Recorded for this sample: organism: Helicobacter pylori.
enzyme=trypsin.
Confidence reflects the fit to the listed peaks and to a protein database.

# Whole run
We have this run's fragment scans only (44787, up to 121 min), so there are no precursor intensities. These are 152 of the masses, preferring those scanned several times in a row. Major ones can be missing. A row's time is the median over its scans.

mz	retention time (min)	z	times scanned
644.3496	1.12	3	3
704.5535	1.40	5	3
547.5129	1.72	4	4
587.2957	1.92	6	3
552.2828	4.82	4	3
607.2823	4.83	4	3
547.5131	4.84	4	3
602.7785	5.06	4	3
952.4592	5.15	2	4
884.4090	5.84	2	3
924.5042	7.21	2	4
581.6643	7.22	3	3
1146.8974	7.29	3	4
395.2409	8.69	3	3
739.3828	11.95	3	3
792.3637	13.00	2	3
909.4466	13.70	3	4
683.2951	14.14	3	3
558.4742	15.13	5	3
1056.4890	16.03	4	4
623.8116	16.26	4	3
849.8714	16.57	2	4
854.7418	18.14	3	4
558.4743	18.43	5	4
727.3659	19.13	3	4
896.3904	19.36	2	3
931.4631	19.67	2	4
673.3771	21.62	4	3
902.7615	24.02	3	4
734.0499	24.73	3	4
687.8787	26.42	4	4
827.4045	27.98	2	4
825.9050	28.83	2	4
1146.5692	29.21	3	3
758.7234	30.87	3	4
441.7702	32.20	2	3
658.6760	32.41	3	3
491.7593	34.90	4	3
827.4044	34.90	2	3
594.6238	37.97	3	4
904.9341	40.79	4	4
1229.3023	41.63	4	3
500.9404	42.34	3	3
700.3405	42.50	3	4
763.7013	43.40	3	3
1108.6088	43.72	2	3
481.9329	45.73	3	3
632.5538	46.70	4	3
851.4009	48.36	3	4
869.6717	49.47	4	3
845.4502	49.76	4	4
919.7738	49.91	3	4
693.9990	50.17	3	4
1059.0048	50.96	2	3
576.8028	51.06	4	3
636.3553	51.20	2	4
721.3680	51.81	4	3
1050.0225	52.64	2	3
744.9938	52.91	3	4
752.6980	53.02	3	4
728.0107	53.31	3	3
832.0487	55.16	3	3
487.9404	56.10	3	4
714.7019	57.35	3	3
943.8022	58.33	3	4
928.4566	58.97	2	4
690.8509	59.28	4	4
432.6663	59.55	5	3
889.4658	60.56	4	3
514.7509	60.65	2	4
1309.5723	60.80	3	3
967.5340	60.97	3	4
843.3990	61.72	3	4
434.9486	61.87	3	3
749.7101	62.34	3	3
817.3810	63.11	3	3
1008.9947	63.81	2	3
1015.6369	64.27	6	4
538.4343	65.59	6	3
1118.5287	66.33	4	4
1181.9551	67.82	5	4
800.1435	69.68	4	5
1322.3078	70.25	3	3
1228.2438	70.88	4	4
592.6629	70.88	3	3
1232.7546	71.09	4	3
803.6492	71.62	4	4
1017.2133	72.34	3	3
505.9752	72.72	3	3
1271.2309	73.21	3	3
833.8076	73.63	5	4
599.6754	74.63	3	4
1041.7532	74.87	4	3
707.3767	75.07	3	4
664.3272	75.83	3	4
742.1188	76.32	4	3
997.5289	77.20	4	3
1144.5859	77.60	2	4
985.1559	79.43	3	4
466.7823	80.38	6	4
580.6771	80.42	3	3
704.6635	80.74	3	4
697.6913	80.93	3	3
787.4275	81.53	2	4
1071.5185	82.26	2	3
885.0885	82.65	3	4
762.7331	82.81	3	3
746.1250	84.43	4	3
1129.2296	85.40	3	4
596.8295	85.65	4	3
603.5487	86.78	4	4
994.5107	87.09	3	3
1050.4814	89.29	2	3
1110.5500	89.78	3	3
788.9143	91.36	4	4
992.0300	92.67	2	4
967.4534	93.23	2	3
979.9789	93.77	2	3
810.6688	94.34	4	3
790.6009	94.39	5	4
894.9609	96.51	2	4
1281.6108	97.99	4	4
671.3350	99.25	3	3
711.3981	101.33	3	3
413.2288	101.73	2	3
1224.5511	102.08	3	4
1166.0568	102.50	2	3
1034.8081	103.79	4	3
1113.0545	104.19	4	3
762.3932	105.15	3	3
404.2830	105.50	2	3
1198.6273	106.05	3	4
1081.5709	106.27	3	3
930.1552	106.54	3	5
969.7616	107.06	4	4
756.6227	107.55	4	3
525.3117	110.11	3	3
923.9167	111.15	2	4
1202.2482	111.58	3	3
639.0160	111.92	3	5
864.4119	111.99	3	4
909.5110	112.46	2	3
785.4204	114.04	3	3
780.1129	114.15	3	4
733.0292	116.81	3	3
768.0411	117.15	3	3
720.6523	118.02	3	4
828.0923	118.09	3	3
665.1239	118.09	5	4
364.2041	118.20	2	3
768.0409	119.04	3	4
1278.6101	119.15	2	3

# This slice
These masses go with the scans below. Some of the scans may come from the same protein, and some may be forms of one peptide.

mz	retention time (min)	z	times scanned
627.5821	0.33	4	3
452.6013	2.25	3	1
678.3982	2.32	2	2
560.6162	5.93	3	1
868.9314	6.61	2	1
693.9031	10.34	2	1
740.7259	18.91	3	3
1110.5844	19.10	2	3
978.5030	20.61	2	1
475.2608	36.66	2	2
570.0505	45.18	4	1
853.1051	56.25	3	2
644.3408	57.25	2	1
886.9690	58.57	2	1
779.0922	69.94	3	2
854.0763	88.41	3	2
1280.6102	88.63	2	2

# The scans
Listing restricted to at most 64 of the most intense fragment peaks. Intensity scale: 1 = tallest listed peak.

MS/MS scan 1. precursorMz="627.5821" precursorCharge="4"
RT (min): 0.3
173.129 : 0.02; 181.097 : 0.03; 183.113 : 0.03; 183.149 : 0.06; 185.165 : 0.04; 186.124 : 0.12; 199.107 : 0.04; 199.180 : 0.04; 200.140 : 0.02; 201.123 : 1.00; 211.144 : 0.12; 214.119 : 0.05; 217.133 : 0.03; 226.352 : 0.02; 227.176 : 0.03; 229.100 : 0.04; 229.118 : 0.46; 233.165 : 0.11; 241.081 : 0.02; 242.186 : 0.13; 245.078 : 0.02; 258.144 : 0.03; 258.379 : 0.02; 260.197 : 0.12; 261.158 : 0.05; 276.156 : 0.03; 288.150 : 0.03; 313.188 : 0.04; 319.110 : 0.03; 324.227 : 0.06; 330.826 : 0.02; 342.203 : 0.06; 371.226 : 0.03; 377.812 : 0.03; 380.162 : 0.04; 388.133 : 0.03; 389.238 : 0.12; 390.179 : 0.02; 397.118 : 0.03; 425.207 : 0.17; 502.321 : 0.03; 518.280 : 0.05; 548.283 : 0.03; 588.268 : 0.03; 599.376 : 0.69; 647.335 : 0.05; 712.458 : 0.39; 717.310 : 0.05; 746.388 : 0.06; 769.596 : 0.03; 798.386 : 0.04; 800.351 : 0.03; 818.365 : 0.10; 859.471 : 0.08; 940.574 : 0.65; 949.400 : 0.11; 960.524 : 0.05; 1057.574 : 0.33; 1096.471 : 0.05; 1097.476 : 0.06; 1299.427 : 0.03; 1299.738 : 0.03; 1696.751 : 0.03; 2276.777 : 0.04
Call: MRHYETMFILKPTLVEEEIK (prob. 0.99)
Marked peaks: y2-18 = 242.186; y2 = 260.197; b2 = 288.150; int. LVE = 342.203; y3-18 = 371.226; int. TMF = 380.162; int. EEE = 388.133; y3 = 389.238; b3 = 425.207; y4 = 518.280; b4 = 588.268; y5 = 647.335; b5 = 717.310; y6 = 746.388; b6-18 = 800.351; b6 = 818.365; y7 = 859.471; b7 = 949.400; y8 = 960.524; y9 = 1057.574; b8 = 1096.471; b8 iso1 = 1097.476

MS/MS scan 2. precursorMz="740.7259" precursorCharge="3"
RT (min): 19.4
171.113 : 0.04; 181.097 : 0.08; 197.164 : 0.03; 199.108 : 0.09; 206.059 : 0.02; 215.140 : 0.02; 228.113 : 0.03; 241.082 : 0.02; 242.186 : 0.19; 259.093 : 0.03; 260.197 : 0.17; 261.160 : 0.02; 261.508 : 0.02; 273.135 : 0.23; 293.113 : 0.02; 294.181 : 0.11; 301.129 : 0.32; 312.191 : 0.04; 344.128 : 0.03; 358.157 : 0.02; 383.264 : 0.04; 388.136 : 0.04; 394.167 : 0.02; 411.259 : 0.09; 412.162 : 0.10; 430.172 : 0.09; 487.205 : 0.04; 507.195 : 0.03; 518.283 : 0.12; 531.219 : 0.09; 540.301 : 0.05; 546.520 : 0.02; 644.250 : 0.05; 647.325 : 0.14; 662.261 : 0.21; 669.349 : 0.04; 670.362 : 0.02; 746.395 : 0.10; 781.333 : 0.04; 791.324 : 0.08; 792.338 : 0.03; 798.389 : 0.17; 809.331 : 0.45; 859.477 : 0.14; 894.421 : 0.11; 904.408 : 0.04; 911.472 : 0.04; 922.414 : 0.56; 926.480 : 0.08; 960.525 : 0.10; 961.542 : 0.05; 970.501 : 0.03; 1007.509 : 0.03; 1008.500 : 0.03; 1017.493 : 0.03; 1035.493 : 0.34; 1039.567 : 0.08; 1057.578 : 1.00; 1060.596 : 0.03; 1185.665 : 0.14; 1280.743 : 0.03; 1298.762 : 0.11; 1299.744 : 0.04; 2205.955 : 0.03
Relative to scan 1, this peptide measures about 287.14 Da lighter. Recurring here: that scan's y2, y4, y5, y6, y7, y8 and y9. Shifted by that mass: scan 1's b4 to 301.129 (b2 here), b5 to 430.172 (b3 here), b6 to 531.219 (b4 here), b7 to 662.261 (b5 here), b8 to 809.331 (b6 here).
Call: HYETMFILKPTLVEEEIK (prob. 0.99)
Marked peaks: int. PT-28 = 171.113; int. PT-18 = 181.097; int. PT = 199.108; int. TL = 215.140; int. EE-18 = 241.082; y2-18 = 242.186; int. EE = 259.093; y2 = 260.197; int. FI = 261.160; a2 = 273.135; int. YE = 293.113; int. PTL-18 = 294.181; b2 = 301.129; int. PTL = 312.191; int. VEE = 358.157; int. EEE = 388.136; int. YET = 394.167; int. PTLV = 411.259; b3-18 = 412.162; b3 = 430.172; int. VEEE = 487.205; y4 = 518.283; b4 = 531.219; int. PTLVE = 540.301; b5-18 = 644.250; y5 = 647.325; b5 = 662.261; int. PTLVEE = 669.349; int. PTLVEE iso1 = 670.362; y6 = 746.395; a6 = 781.333; b6-18 = 791.324; b6-18 iso1 = 792.338; b6 = 809.331; y7 = 859.477; a7 = 894.421; b7-18 = 904.408; b7 = 922.414; y8 = 960.525; y8 iso1 = 961.542; a8 = 1007.509; a8 iso1 = 1008.500; b8-18 = 1017.493; b8 = 1035.493; y9-18 = 1039.567; y9 = 1057.578; y10 = 1185.665; y11-18 = 1280.743; y11 = 1298.762

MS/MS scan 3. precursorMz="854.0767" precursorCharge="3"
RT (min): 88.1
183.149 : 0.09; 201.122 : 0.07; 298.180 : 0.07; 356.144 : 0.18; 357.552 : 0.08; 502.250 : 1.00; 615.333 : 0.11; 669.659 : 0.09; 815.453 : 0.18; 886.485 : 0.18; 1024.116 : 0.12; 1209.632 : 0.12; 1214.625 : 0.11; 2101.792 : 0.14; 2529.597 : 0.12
Call: SATESIAQTLGC[Carbamidomethyl]EYYASLLPEEK (prob. 0.60)
Marked peaks: int. SI = 201.122; int. PEE = 356.144; y4 = 502.250; y5 = 615.333; y7 = 815.453; y8 = 886.485

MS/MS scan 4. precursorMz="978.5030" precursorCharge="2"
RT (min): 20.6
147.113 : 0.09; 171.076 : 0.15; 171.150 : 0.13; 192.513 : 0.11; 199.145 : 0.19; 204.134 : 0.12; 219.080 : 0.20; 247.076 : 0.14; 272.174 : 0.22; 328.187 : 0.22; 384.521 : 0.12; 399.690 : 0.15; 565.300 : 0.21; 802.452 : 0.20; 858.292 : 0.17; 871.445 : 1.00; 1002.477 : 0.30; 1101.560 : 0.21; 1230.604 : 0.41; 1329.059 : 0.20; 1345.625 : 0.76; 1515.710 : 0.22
Call: VVELGIDEVMPNPYQPR (prob. 0.99)
Marked peaks: a2 = 171.150; b2 = 199.145; y2 = 272.174; b3 = 328.187; y7 = 871.445; y8 = 1002.477; y9 = 1101.560; y10 = 1230.604; y11 = 1345.625; y13 = 1515.710

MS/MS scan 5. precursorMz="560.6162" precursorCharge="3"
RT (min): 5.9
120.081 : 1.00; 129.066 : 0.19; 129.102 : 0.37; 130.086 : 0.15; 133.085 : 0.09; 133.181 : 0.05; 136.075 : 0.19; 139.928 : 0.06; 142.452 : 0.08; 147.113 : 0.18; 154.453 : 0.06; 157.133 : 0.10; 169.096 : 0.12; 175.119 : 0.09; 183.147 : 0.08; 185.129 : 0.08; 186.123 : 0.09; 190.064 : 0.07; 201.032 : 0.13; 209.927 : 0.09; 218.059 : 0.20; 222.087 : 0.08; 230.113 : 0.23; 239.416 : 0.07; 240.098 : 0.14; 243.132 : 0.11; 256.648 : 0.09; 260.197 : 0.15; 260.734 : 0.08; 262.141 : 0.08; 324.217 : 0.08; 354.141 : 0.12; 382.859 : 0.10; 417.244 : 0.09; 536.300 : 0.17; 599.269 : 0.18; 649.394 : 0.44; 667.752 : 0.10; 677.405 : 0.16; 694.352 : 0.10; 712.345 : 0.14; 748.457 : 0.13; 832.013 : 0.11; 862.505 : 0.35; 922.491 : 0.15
Call: GC[Carbamidomethyl]IAIENPILSSYDK (prob. 0.45); GC[Carbamidomethyl]IAIENPLLSSYDK (prob. 0.45)
The I/L forms fit the peaks equally well.
Marked peaks for the first candidate: y1-18 = 129.102; y1-17 = 130.086; Imm-Y = 136.075; y1 = 147.113; a2 = 190.064; b2 = 218.059; y2 = 262.141; y5 = 599.269; y8 = 922.491

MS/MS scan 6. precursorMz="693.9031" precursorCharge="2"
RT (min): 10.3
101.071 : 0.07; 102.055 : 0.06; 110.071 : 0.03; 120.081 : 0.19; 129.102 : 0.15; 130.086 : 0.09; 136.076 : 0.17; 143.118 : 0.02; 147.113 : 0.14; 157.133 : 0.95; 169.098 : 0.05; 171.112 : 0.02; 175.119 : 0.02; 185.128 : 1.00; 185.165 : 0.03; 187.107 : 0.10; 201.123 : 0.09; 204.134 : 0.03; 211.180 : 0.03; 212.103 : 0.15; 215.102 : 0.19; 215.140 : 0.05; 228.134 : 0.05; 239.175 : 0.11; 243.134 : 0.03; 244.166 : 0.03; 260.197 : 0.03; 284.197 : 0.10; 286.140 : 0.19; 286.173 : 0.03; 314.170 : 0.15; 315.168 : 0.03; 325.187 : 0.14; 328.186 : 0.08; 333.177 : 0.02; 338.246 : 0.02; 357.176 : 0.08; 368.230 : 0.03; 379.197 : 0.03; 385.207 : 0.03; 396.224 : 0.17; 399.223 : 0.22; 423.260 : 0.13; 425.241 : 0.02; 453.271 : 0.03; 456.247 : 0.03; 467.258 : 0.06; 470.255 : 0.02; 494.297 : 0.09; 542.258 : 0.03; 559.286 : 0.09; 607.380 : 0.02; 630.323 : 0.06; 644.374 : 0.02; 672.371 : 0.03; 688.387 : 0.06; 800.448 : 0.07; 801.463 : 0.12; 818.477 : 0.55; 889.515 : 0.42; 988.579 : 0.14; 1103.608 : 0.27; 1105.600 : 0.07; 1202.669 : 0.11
Call: ALVDVAPNLAYLK (prob. 0.99)
Marked peaks: y1-18 = 129.102; y1-17 = 130.086; Imm-Y = 136.076; int. VA-28 = 143.118; y1 = 147.113; a2 = 157.133; int. AP = 169.098; int. VA = 171.112; b2 = 185.128; int. VD-28 = 187.107; int. PN = 212.103; int. VD = 215.102; int. NL = 228.134; y2 = 260.197; b3 = 284.197; int. DVA = 286.140; int. VDV = 314.170; int. VDV iso1 = 315.168; int. PNL = 325.187; int. LVD = 328.186; int. VDVA = 385.207; int. APNL = 396.224; b4 = 399.223; y3 = 423.260; y4 = 494.297; int. PNLAY = 559.286; y5 = 607.380; int. PNLAYL = 672.371; y7 = 818.477; y8 = 889.515; y9 = 988.579; y10 = 1103.608; y11 = 1202.669

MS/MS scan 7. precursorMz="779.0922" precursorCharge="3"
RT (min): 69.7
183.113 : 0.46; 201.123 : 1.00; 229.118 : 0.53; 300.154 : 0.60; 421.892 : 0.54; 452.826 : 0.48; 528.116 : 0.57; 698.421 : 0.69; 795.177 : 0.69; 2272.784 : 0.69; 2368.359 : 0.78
Call: EVALIENIQREDLNPLELAR (prob. 0.60)
Marked peaks: a2 = 201.123; b2 = 229.118; b3 = 300.154; y6 = 698.421

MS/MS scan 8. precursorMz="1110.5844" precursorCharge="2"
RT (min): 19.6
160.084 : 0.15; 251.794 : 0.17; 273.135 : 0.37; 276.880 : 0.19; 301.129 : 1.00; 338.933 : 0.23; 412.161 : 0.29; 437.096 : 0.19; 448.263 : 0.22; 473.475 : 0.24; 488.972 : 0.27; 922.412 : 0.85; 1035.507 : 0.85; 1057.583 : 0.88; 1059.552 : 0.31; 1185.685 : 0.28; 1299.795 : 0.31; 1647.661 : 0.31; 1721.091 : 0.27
The same neutral mass as scan 2, in a different charge state and at about the same time. Shared peaks include scan 2's b2, b7, b8, y9 and y10.
Call: HYETMFILKPTLVEEEIK (prob. 0.60)
Marked peaks: a2 = 273.135; b2 = 301.129; b3-18 = 412.161; b7 = 922.412; b8 = 1035.507; y9 = 1057.583; y10 = 1185.685

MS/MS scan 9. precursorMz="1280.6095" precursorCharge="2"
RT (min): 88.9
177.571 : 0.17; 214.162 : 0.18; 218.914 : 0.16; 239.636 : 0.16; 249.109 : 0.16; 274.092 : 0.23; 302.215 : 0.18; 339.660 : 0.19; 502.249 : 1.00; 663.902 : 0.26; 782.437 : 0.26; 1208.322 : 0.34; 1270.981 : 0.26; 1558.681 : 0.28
Call: SATESIAQTLGC[Carbamidomethyl]EYYASLLPEEK (prob. 0.60)
Marked peaks: y4 = 502.249; y13 = 1558.681

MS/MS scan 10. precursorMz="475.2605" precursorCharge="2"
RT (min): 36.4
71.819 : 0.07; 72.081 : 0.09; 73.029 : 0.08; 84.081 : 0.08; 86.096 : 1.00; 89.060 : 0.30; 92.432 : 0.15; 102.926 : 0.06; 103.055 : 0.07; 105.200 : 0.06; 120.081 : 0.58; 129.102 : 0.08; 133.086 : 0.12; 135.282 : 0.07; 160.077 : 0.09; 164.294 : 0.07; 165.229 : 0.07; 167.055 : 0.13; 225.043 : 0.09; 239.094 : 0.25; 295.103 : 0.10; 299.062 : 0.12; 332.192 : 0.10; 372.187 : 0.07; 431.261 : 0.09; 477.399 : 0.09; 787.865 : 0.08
Call: [Gln->pyro-Glu]-QFLFVANK (prob. 0.90)
Marked peaks: Imm-V = 72.081; Imm-K-17 = 84.081; Imm-L/I = 86.096; Imm-F = 120.081; y1-18 = 129.102; y3 = 332.192; b3 = 372.187; y4 = 431.261

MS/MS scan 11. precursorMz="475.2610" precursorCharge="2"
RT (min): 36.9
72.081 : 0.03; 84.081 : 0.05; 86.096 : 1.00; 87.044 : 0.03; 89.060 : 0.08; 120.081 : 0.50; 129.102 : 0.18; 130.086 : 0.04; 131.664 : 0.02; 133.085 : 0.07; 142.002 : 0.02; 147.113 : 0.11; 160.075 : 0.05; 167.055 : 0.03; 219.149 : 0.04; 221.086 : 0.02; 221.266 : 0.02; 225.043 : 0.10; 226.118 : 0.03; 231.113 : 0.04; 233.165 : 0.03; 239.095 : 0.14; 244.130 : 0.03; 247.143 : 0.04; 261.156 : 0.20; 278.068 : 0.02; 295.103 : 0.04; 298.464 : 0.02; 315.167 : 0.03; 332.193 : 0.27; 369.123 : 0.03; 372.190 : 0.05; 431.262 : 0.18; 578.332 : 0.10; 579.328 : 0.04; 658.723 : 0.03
The same precursor as scan 10. Recurring here: that scan's b3, y3 and y4.
Call: [Gln->pyro-Glu]-QFLFVANK (prob. 0.99)
Marked peaks: Imm-V = 72.081; Imm-K-17 = 84.081; Imm-L/I = 86.096; Imm-F = 120.081; y1-18 = 129.102; y1-17 = 130.086; y1 = 147.113; int. FV-28 = 219.149; a2 = 231.113; y2-17 = 244.130; int. FV = 247.143; y2 = 261.156; y3-17 = 315.167; y3 = 332.193; b3 = 372.190; y4 = 431.262; y5 = 578.332; y5 iso1 = 579.328

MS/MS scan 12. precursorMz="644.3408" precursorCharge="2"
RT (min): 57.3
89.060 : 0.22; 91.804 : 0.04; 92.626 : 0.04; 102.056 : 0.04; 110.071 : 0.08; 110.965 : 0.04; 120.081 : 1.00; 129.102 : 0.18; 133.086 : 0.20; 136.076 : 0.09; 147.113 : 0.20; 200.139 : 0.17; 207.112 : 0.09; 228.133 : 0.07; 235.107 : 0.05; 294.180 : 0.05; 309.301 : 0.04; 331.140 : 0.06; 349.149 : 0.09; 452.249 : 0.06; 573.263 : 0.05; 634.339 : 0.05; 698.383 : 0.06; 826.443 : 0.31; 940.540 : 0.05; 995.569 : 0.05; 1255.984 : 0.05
Call: FSNIGAFVASFK (prob. 0.99)
Marked peaks: Imm-F = 120.081; y1-18 = 129.102; y1 = 147.113; int. NI-28 = 200.139; a2 = 207.112; int. NI = 228.133; b2 = 235.107; y2 = 294.180; b3-18 = 331.140; b3 = 349.149; y4 = 452.249; b6-17 = 573.263; y6 = 698.383; y8 = 826.443

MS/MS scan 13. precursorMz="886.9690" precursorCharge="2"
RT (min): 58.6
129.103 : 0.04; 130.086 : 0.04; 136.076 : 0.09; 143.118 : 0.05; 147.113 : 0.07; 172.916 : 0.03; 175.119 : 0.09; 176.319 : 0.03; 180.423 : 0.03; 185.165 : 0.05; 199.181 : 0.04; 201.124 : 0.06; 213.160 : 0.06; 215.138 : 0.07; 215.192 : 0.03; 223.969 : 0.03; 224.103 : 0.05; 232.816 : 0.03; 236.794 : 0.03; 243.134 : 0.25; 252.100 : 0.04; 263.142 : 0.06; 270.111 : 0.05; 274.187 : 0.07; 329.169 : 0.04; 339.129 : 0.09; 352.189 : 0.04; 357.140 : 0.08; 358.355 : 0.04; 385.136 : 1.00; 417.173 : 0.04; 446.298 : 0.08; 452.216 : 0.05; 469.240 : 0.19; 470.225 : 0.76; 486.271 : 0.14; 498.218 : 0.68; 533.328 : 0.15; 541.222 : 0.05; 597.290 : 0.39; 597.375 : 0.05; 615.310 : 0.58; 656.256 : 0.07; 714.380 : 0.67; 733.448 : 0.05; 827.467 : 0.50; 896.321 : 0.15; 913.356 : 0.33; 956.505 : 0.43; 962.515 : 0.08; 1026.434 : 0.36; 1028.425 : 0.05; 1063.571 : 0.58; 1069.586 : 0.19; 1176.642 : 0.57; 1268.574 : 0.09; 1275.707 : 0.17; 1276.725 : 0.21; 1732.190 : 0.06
Call: [Gln->pyro-Glu]-QSADIVITNDSLSSLVK (prob. 0.99)
Marked peaks: y1-18 = 129.103; y1-17 = 130.086; y1 = 147.113; b3-18 = 252.100; b3 = 270.111; a4 = 357.140; b4 = 385.136; y4 = 446.298; a5 = 470.225; b5 = 498.218; y5 = 533.328; b6 = 597.290; y7 = 733.448; y9 = 962.515; y10 = 1063.571; y11 = 1176.642; y12 = 1275.707; y12 iso1 = 1276.725

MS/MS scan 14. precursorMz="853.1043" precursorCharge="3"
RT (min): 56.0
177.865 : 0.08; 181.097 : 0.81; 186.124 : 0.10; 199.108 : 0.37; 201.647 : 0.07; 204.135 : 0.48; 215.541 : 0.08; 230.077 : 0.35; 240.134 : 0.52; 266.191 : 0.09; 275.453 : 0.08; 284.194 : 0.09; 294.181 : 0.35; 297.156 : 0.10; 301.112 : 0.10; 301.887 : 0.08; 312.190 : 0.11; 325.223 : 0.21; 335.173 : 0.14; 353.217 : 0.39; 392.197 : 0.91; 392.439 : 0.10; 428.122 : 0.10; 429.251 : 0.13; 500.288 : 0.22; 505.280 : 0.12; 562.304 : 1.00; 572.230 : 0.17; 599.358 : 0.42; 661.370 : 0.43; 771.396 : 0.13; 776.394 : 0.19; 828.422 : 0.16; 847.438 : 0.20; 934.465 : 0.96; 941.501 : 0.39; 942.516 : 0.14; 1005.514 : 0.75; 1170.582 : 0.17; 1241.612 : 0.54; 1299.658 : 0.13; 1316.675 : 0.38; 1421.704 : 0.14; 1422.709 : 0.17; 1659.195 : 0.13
Call: APAIFVGDGINDAPTLASADVGIGMGK (prob. 0.99)
Marked peaks: int. PT-18 = 181.097; y2-18 = 186.124; int. PT = 199.108; y2 = 204.135; int. ND = 230.077; b3 = 240.134; int. PTL-18 = 294.181; int. NDA = 301.112; int. PTL = 312.190; a4 = 325.223; y3 = 335.173; b4 = 353.217; y4 = 392.197; int. PAIF = 429.251; b5 = 500.288; y5 = 505.280; y6 = 562.304; b6 = 599.358; y7 = 661.370; b8 = 771.396; y8 = 776.394; b9 = 828.422; y9 = 847.438; y10 = 934.465; b10 = 941.501; b10 iso1 = 942.516; y11 = 1005.514; b12 = 1170.582; b13 = 1241.612; y14-17 = 1299.658; y14 = 1316.675; b15-18 = 1421.704; b15-17 = 1422.709

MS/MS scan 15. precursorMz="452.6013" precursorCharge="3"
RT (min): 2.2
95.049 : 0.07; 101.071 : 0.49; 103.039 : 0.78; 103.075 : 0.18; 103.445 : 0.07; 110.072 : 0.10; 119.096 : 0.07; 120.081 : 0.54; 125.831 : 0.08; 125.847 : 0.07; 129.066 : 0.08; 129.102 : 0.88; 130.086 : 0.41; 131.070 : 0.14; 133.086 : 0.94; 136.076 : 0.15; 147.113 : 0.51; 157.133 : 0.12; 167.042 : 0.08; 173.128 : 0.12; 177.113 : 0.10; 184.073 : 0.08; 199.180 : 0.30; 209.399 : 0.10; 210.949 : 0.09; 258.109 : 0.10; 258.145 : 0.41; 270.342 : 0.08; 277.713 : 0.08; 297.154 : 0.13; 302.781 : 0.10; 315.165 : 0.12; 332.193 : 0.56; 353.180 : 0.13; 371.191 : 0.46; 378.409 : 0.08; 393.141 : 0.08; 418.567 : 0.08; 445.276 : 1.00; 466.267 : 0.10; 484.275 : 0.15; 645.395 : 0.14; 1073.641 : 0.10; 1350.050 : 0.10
Call: QELILNSIIGQK (prob. 0.99)
Marked peaks: a1 = 101.071; y1-18 = 129.102; y1-17 = 130.086; y1 = 147.113; b2 = 258.109; y2-17 = 258.145; y3-17 = 315.165; y3 = 332.193; b3-18 = 353.180; b3 = 371.191; y4 = 445.276; b4-18 = 466.267; b4 = 484.275; y6 = 645.395

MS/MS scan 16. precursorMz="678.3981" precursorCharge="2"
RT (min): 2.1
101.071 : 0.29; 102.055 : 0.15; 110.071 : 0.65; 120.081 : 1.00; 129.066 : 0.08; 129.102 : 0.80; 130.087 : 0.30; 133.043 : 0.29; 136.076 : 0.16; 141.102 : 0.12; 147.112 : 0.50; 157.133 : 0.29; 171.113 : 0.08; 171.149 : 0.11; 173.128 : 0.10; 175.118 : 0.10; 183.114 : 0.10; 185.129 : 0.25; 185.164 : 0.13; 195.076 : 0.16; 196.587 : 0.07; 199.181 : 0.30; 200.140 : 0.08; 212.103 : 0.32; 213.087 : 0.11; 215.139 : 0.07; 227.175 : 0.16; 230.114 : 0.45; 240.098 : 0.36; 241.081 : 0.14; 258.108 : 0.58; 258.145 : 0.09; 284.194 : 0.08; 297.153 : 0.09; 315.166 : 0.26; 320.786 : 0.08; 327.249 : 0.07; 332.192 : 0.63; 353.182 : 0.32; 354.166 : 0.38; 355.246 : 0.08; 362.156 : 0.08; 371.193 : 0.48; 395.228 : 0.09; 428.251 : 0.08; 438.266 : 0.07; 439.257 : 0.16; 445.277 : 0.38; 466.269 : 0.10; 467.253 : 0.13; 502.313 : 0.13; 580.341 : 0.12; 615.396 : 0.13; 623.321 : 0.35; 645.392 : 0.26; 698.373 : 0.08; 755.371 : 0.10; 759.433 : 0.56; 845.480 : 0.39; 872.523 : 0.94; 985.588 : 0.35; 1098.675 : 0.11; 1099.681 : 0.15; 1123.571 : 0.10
Same neutral mass as scan 15, in a different charge state and at about the same time. Shared peaks include that scan's b2, b3, y1, y3, y4 and y6.
Call: QELILNSIIGQK (prob. 0.99)
Marked peaks: a1 = 101.071; Imm-E = 102.055; y1-18 = 129.102; y1-17 = 130.087; y1 = 147.112; int. IG = 171.113; int. LI-28 = 199.181; int. LI = 227.175; a2 = 230.114; b2-18 = 240.098; b2-17 = 241.081; b2 = 258.108; y2-17 = 258.145; int. IIG = 284.194; y3-17 = 315.166; y3 = 332.192; b3-18 = 353.182; b3-17 = 354.166; b3 = 371.193; y4-17 = 428.251; y4 = 445.277; b4-18 = 466.269; b4-17 = 467.253; y6 = 645.392; y7 = 759.433; y8 = 872.523; y10 = 1098.675; y10 iso1 = 1099.681

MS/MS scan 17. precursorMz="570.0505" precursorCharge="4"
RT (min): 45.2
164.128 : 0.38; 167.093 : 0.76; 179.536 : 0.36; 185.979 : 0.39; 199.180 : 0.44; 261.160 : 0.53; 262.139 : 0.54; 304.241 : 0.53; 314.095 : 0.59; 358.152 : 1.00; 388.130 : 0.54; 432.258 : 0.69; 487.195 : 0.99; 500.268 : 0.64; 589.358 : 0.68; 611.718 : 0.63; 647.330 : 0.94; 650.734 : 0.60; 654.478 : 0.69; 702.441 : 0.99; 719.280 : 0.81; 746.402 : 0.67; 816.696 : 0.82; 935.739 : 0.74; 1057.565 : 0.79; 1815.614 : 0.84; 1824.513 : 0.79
Call: H[Carbamidomethyl]YETMFILKPTLVEEEIK (prob. 0.25); [Carbamidomethyl]-HYETMFILKPTLVEEEIK (prob. 0.15)
Positional isomers that this scan does not fully resolve.
Marked peaks for the first candidate: a1 = 167.093; b2 = 358.152; int. EEE = 388.130; b3 = 487.195; y4-18 = 500.268; y5 = 647.330; b5 = 719.280; y6 = 746.402; y9 = 1057.565

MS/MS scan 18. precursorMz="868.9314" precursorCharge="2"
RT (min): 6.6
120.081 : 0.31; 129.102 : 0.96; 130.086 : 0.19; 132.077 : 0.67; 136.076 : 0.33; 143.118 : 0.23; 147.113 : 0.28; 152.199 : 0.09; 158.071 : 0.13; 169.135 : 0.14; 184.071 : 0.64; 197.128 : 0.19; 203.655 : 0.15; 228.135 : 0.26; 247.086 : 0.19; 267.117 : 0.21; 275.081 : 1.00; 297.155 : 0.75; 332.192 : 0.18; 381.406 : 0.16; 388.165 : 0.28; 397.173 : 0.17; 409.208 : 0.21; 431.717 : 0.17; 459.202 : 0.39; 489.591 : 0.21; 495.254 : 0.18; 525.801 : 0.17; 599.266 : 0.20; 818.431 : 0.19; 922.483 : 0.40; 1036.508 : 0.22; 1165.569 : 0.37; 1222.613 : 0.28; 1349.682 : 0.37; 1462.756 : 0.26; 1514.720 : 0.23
Call: [Carbamidomethyl]-GC[Carbamidomethyl]IAIENPILSSYDK (prob. 0.45); [Carbamidomethyl]-GC[Carbamidomethyl]IAIENPLLSSYDK (prob. 0.45)
The I/L forms fit the peaks equally well.
Marked peaks for the first candidate: y1-18 = 129.102; y1-17 = 130.086; Imm-Y = 136.076; y1 = 147.113; a2 = 247.086; b2 = 275.081; b3 = 388.165; b4 = 459.202; y5 = 599.266; y8 = 922.483; y9 = 1036.508; y10 = 1165.569; y12 = 1349.682; y13 = 1462.756

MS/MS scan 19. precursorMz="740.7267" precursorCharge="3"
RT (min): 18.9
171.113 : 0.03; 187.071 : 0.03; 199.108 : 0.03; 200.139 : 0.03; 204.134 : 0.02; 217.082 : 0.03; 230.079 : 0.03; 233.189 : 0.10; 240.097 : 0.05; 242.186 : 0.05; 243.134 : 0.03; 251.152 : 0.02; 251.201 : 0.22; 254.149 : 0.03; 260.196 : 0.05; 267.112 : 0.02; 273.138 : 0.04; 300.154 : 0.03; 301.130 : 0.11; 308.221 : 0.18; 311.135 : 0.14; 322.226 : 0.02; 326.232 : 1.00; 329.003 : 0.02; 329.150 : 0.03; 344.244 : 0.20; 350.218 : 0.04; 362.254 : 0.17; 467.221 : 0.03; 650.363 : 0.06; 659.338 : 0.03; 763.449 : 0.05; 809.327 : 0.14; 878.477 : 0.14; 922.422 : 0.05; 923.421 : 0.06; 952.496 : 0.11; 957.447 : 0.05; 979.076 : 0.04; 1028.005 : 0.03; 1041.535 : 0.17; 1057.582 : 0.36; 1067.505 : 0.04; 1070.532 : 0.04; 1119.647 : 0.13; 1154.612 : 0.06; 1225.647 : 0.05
Same precursor as scan 2. Recurring here: scan 2's b2, b6, b7, y2 and y9.
Call: HYETMFILKPTLVEEEIK (prob. 0.90)
Marked peaks: y2-18 = 242.186; y2 = 260.196; a2 = 273.138; b2 = 301.130; b6 = 809.327; b7 = 922.422; b7 iso1 = 923.421; y9 = 1057.582

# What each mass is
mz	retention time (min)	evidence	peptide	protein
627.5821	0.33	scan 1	MRHYETMFILKPTLVEEEIK	rpsF
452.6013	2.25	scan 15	QELILNSIIGQK	parB
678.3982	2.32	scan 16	QELILNSIIGQK	parB
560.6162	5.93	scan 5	GC[Carbamidomethyl]IAIENPILSSYDK (I or L uncertain)	Flagellin deglycosylation protein (A0AAE7AQX0)
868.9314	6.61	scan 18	[Carbamidomethyl]-GC[Carbamidomethyl]IAIENPILSSYDK (I or L uncertain)	Flagellin deglycosylation protein (A0AAE7AQX0)
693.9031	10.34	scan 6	ALVDVAPNLAYLK	cadA
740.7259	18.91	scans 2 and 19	HYETMFILKPTLVEEEIK	rpsF
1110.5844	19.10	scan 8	HYETMFILKPTLVEEEIK (uncertain)	rpsF, if the peptide is right
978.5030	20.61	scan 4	VVELGIDEVMPNPYQPR	parB
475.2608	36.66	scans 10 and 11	[Gln->pyro-Glu]-QFLFVANK	Flagellin deglycosylation protein (A0AAE7AQX0)
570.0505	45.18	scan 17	H[Carbamidomethyl]YETMFILKPTLVEEEIK (only a guess)	rpsF, if the peptide is right
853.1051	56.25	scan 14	APAIFVGDGINDAPTLASADVGIGMGK	cadA
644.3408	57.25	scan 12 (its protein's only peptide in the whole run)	FSNIGAFVASFK	Uncharacterized protein (A0AB73QN34) (rests on one peptide)
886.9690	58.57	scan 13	[Gln->pyro-Glu]-QSADIVITNDSLSSLVK	cadA
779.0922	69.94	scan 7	EVALIENIQREDLNPLELAR (uncertain)	parB, if the peptide is right
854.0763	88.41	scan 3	SATESIAQTLGC[Carbamidomethyl]EYYASLLPEEK (uncertain)	cadA, if the peptide is right
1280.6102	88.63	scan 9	SATESIAQTLGC[Carbamidomethyl]EYYASLLPEEK (uncertain)	cadA, if the peptide is right

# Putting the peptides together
- Scans 1, 2 and 19: 2 peptides of Small ribosomal subunit protein bS6 (rpsF, P56013). These scans cover residues 1-20 of its 142 residues. Scans 8 and 17 may belong here too.
- Scans 4, 15 and 16: 2 peptides of Probable chromosome-partitioning protein ParB (parB, O25758). These scans cover residues 33-49 and 200-211 of its 290 residues. Scan 7 may belong here too.
- Scans 5, 10, 11 and 18: 2 peptides of Flagellin deglycosylation protein (HK440_04875, A0AAE7AQX0). These scans cover residues 68-75 and 175-189 of its 330 residues.
- Scans 6, 13 and 14: 3 peptides of Cadmium, zinc and cobalt-transporting ATPase (cadA, A0AAE7DV23). These scans cover residues 182-194, 576-602 and 609-625 of its 686 residues. Scans 3 and 9 may belong here too.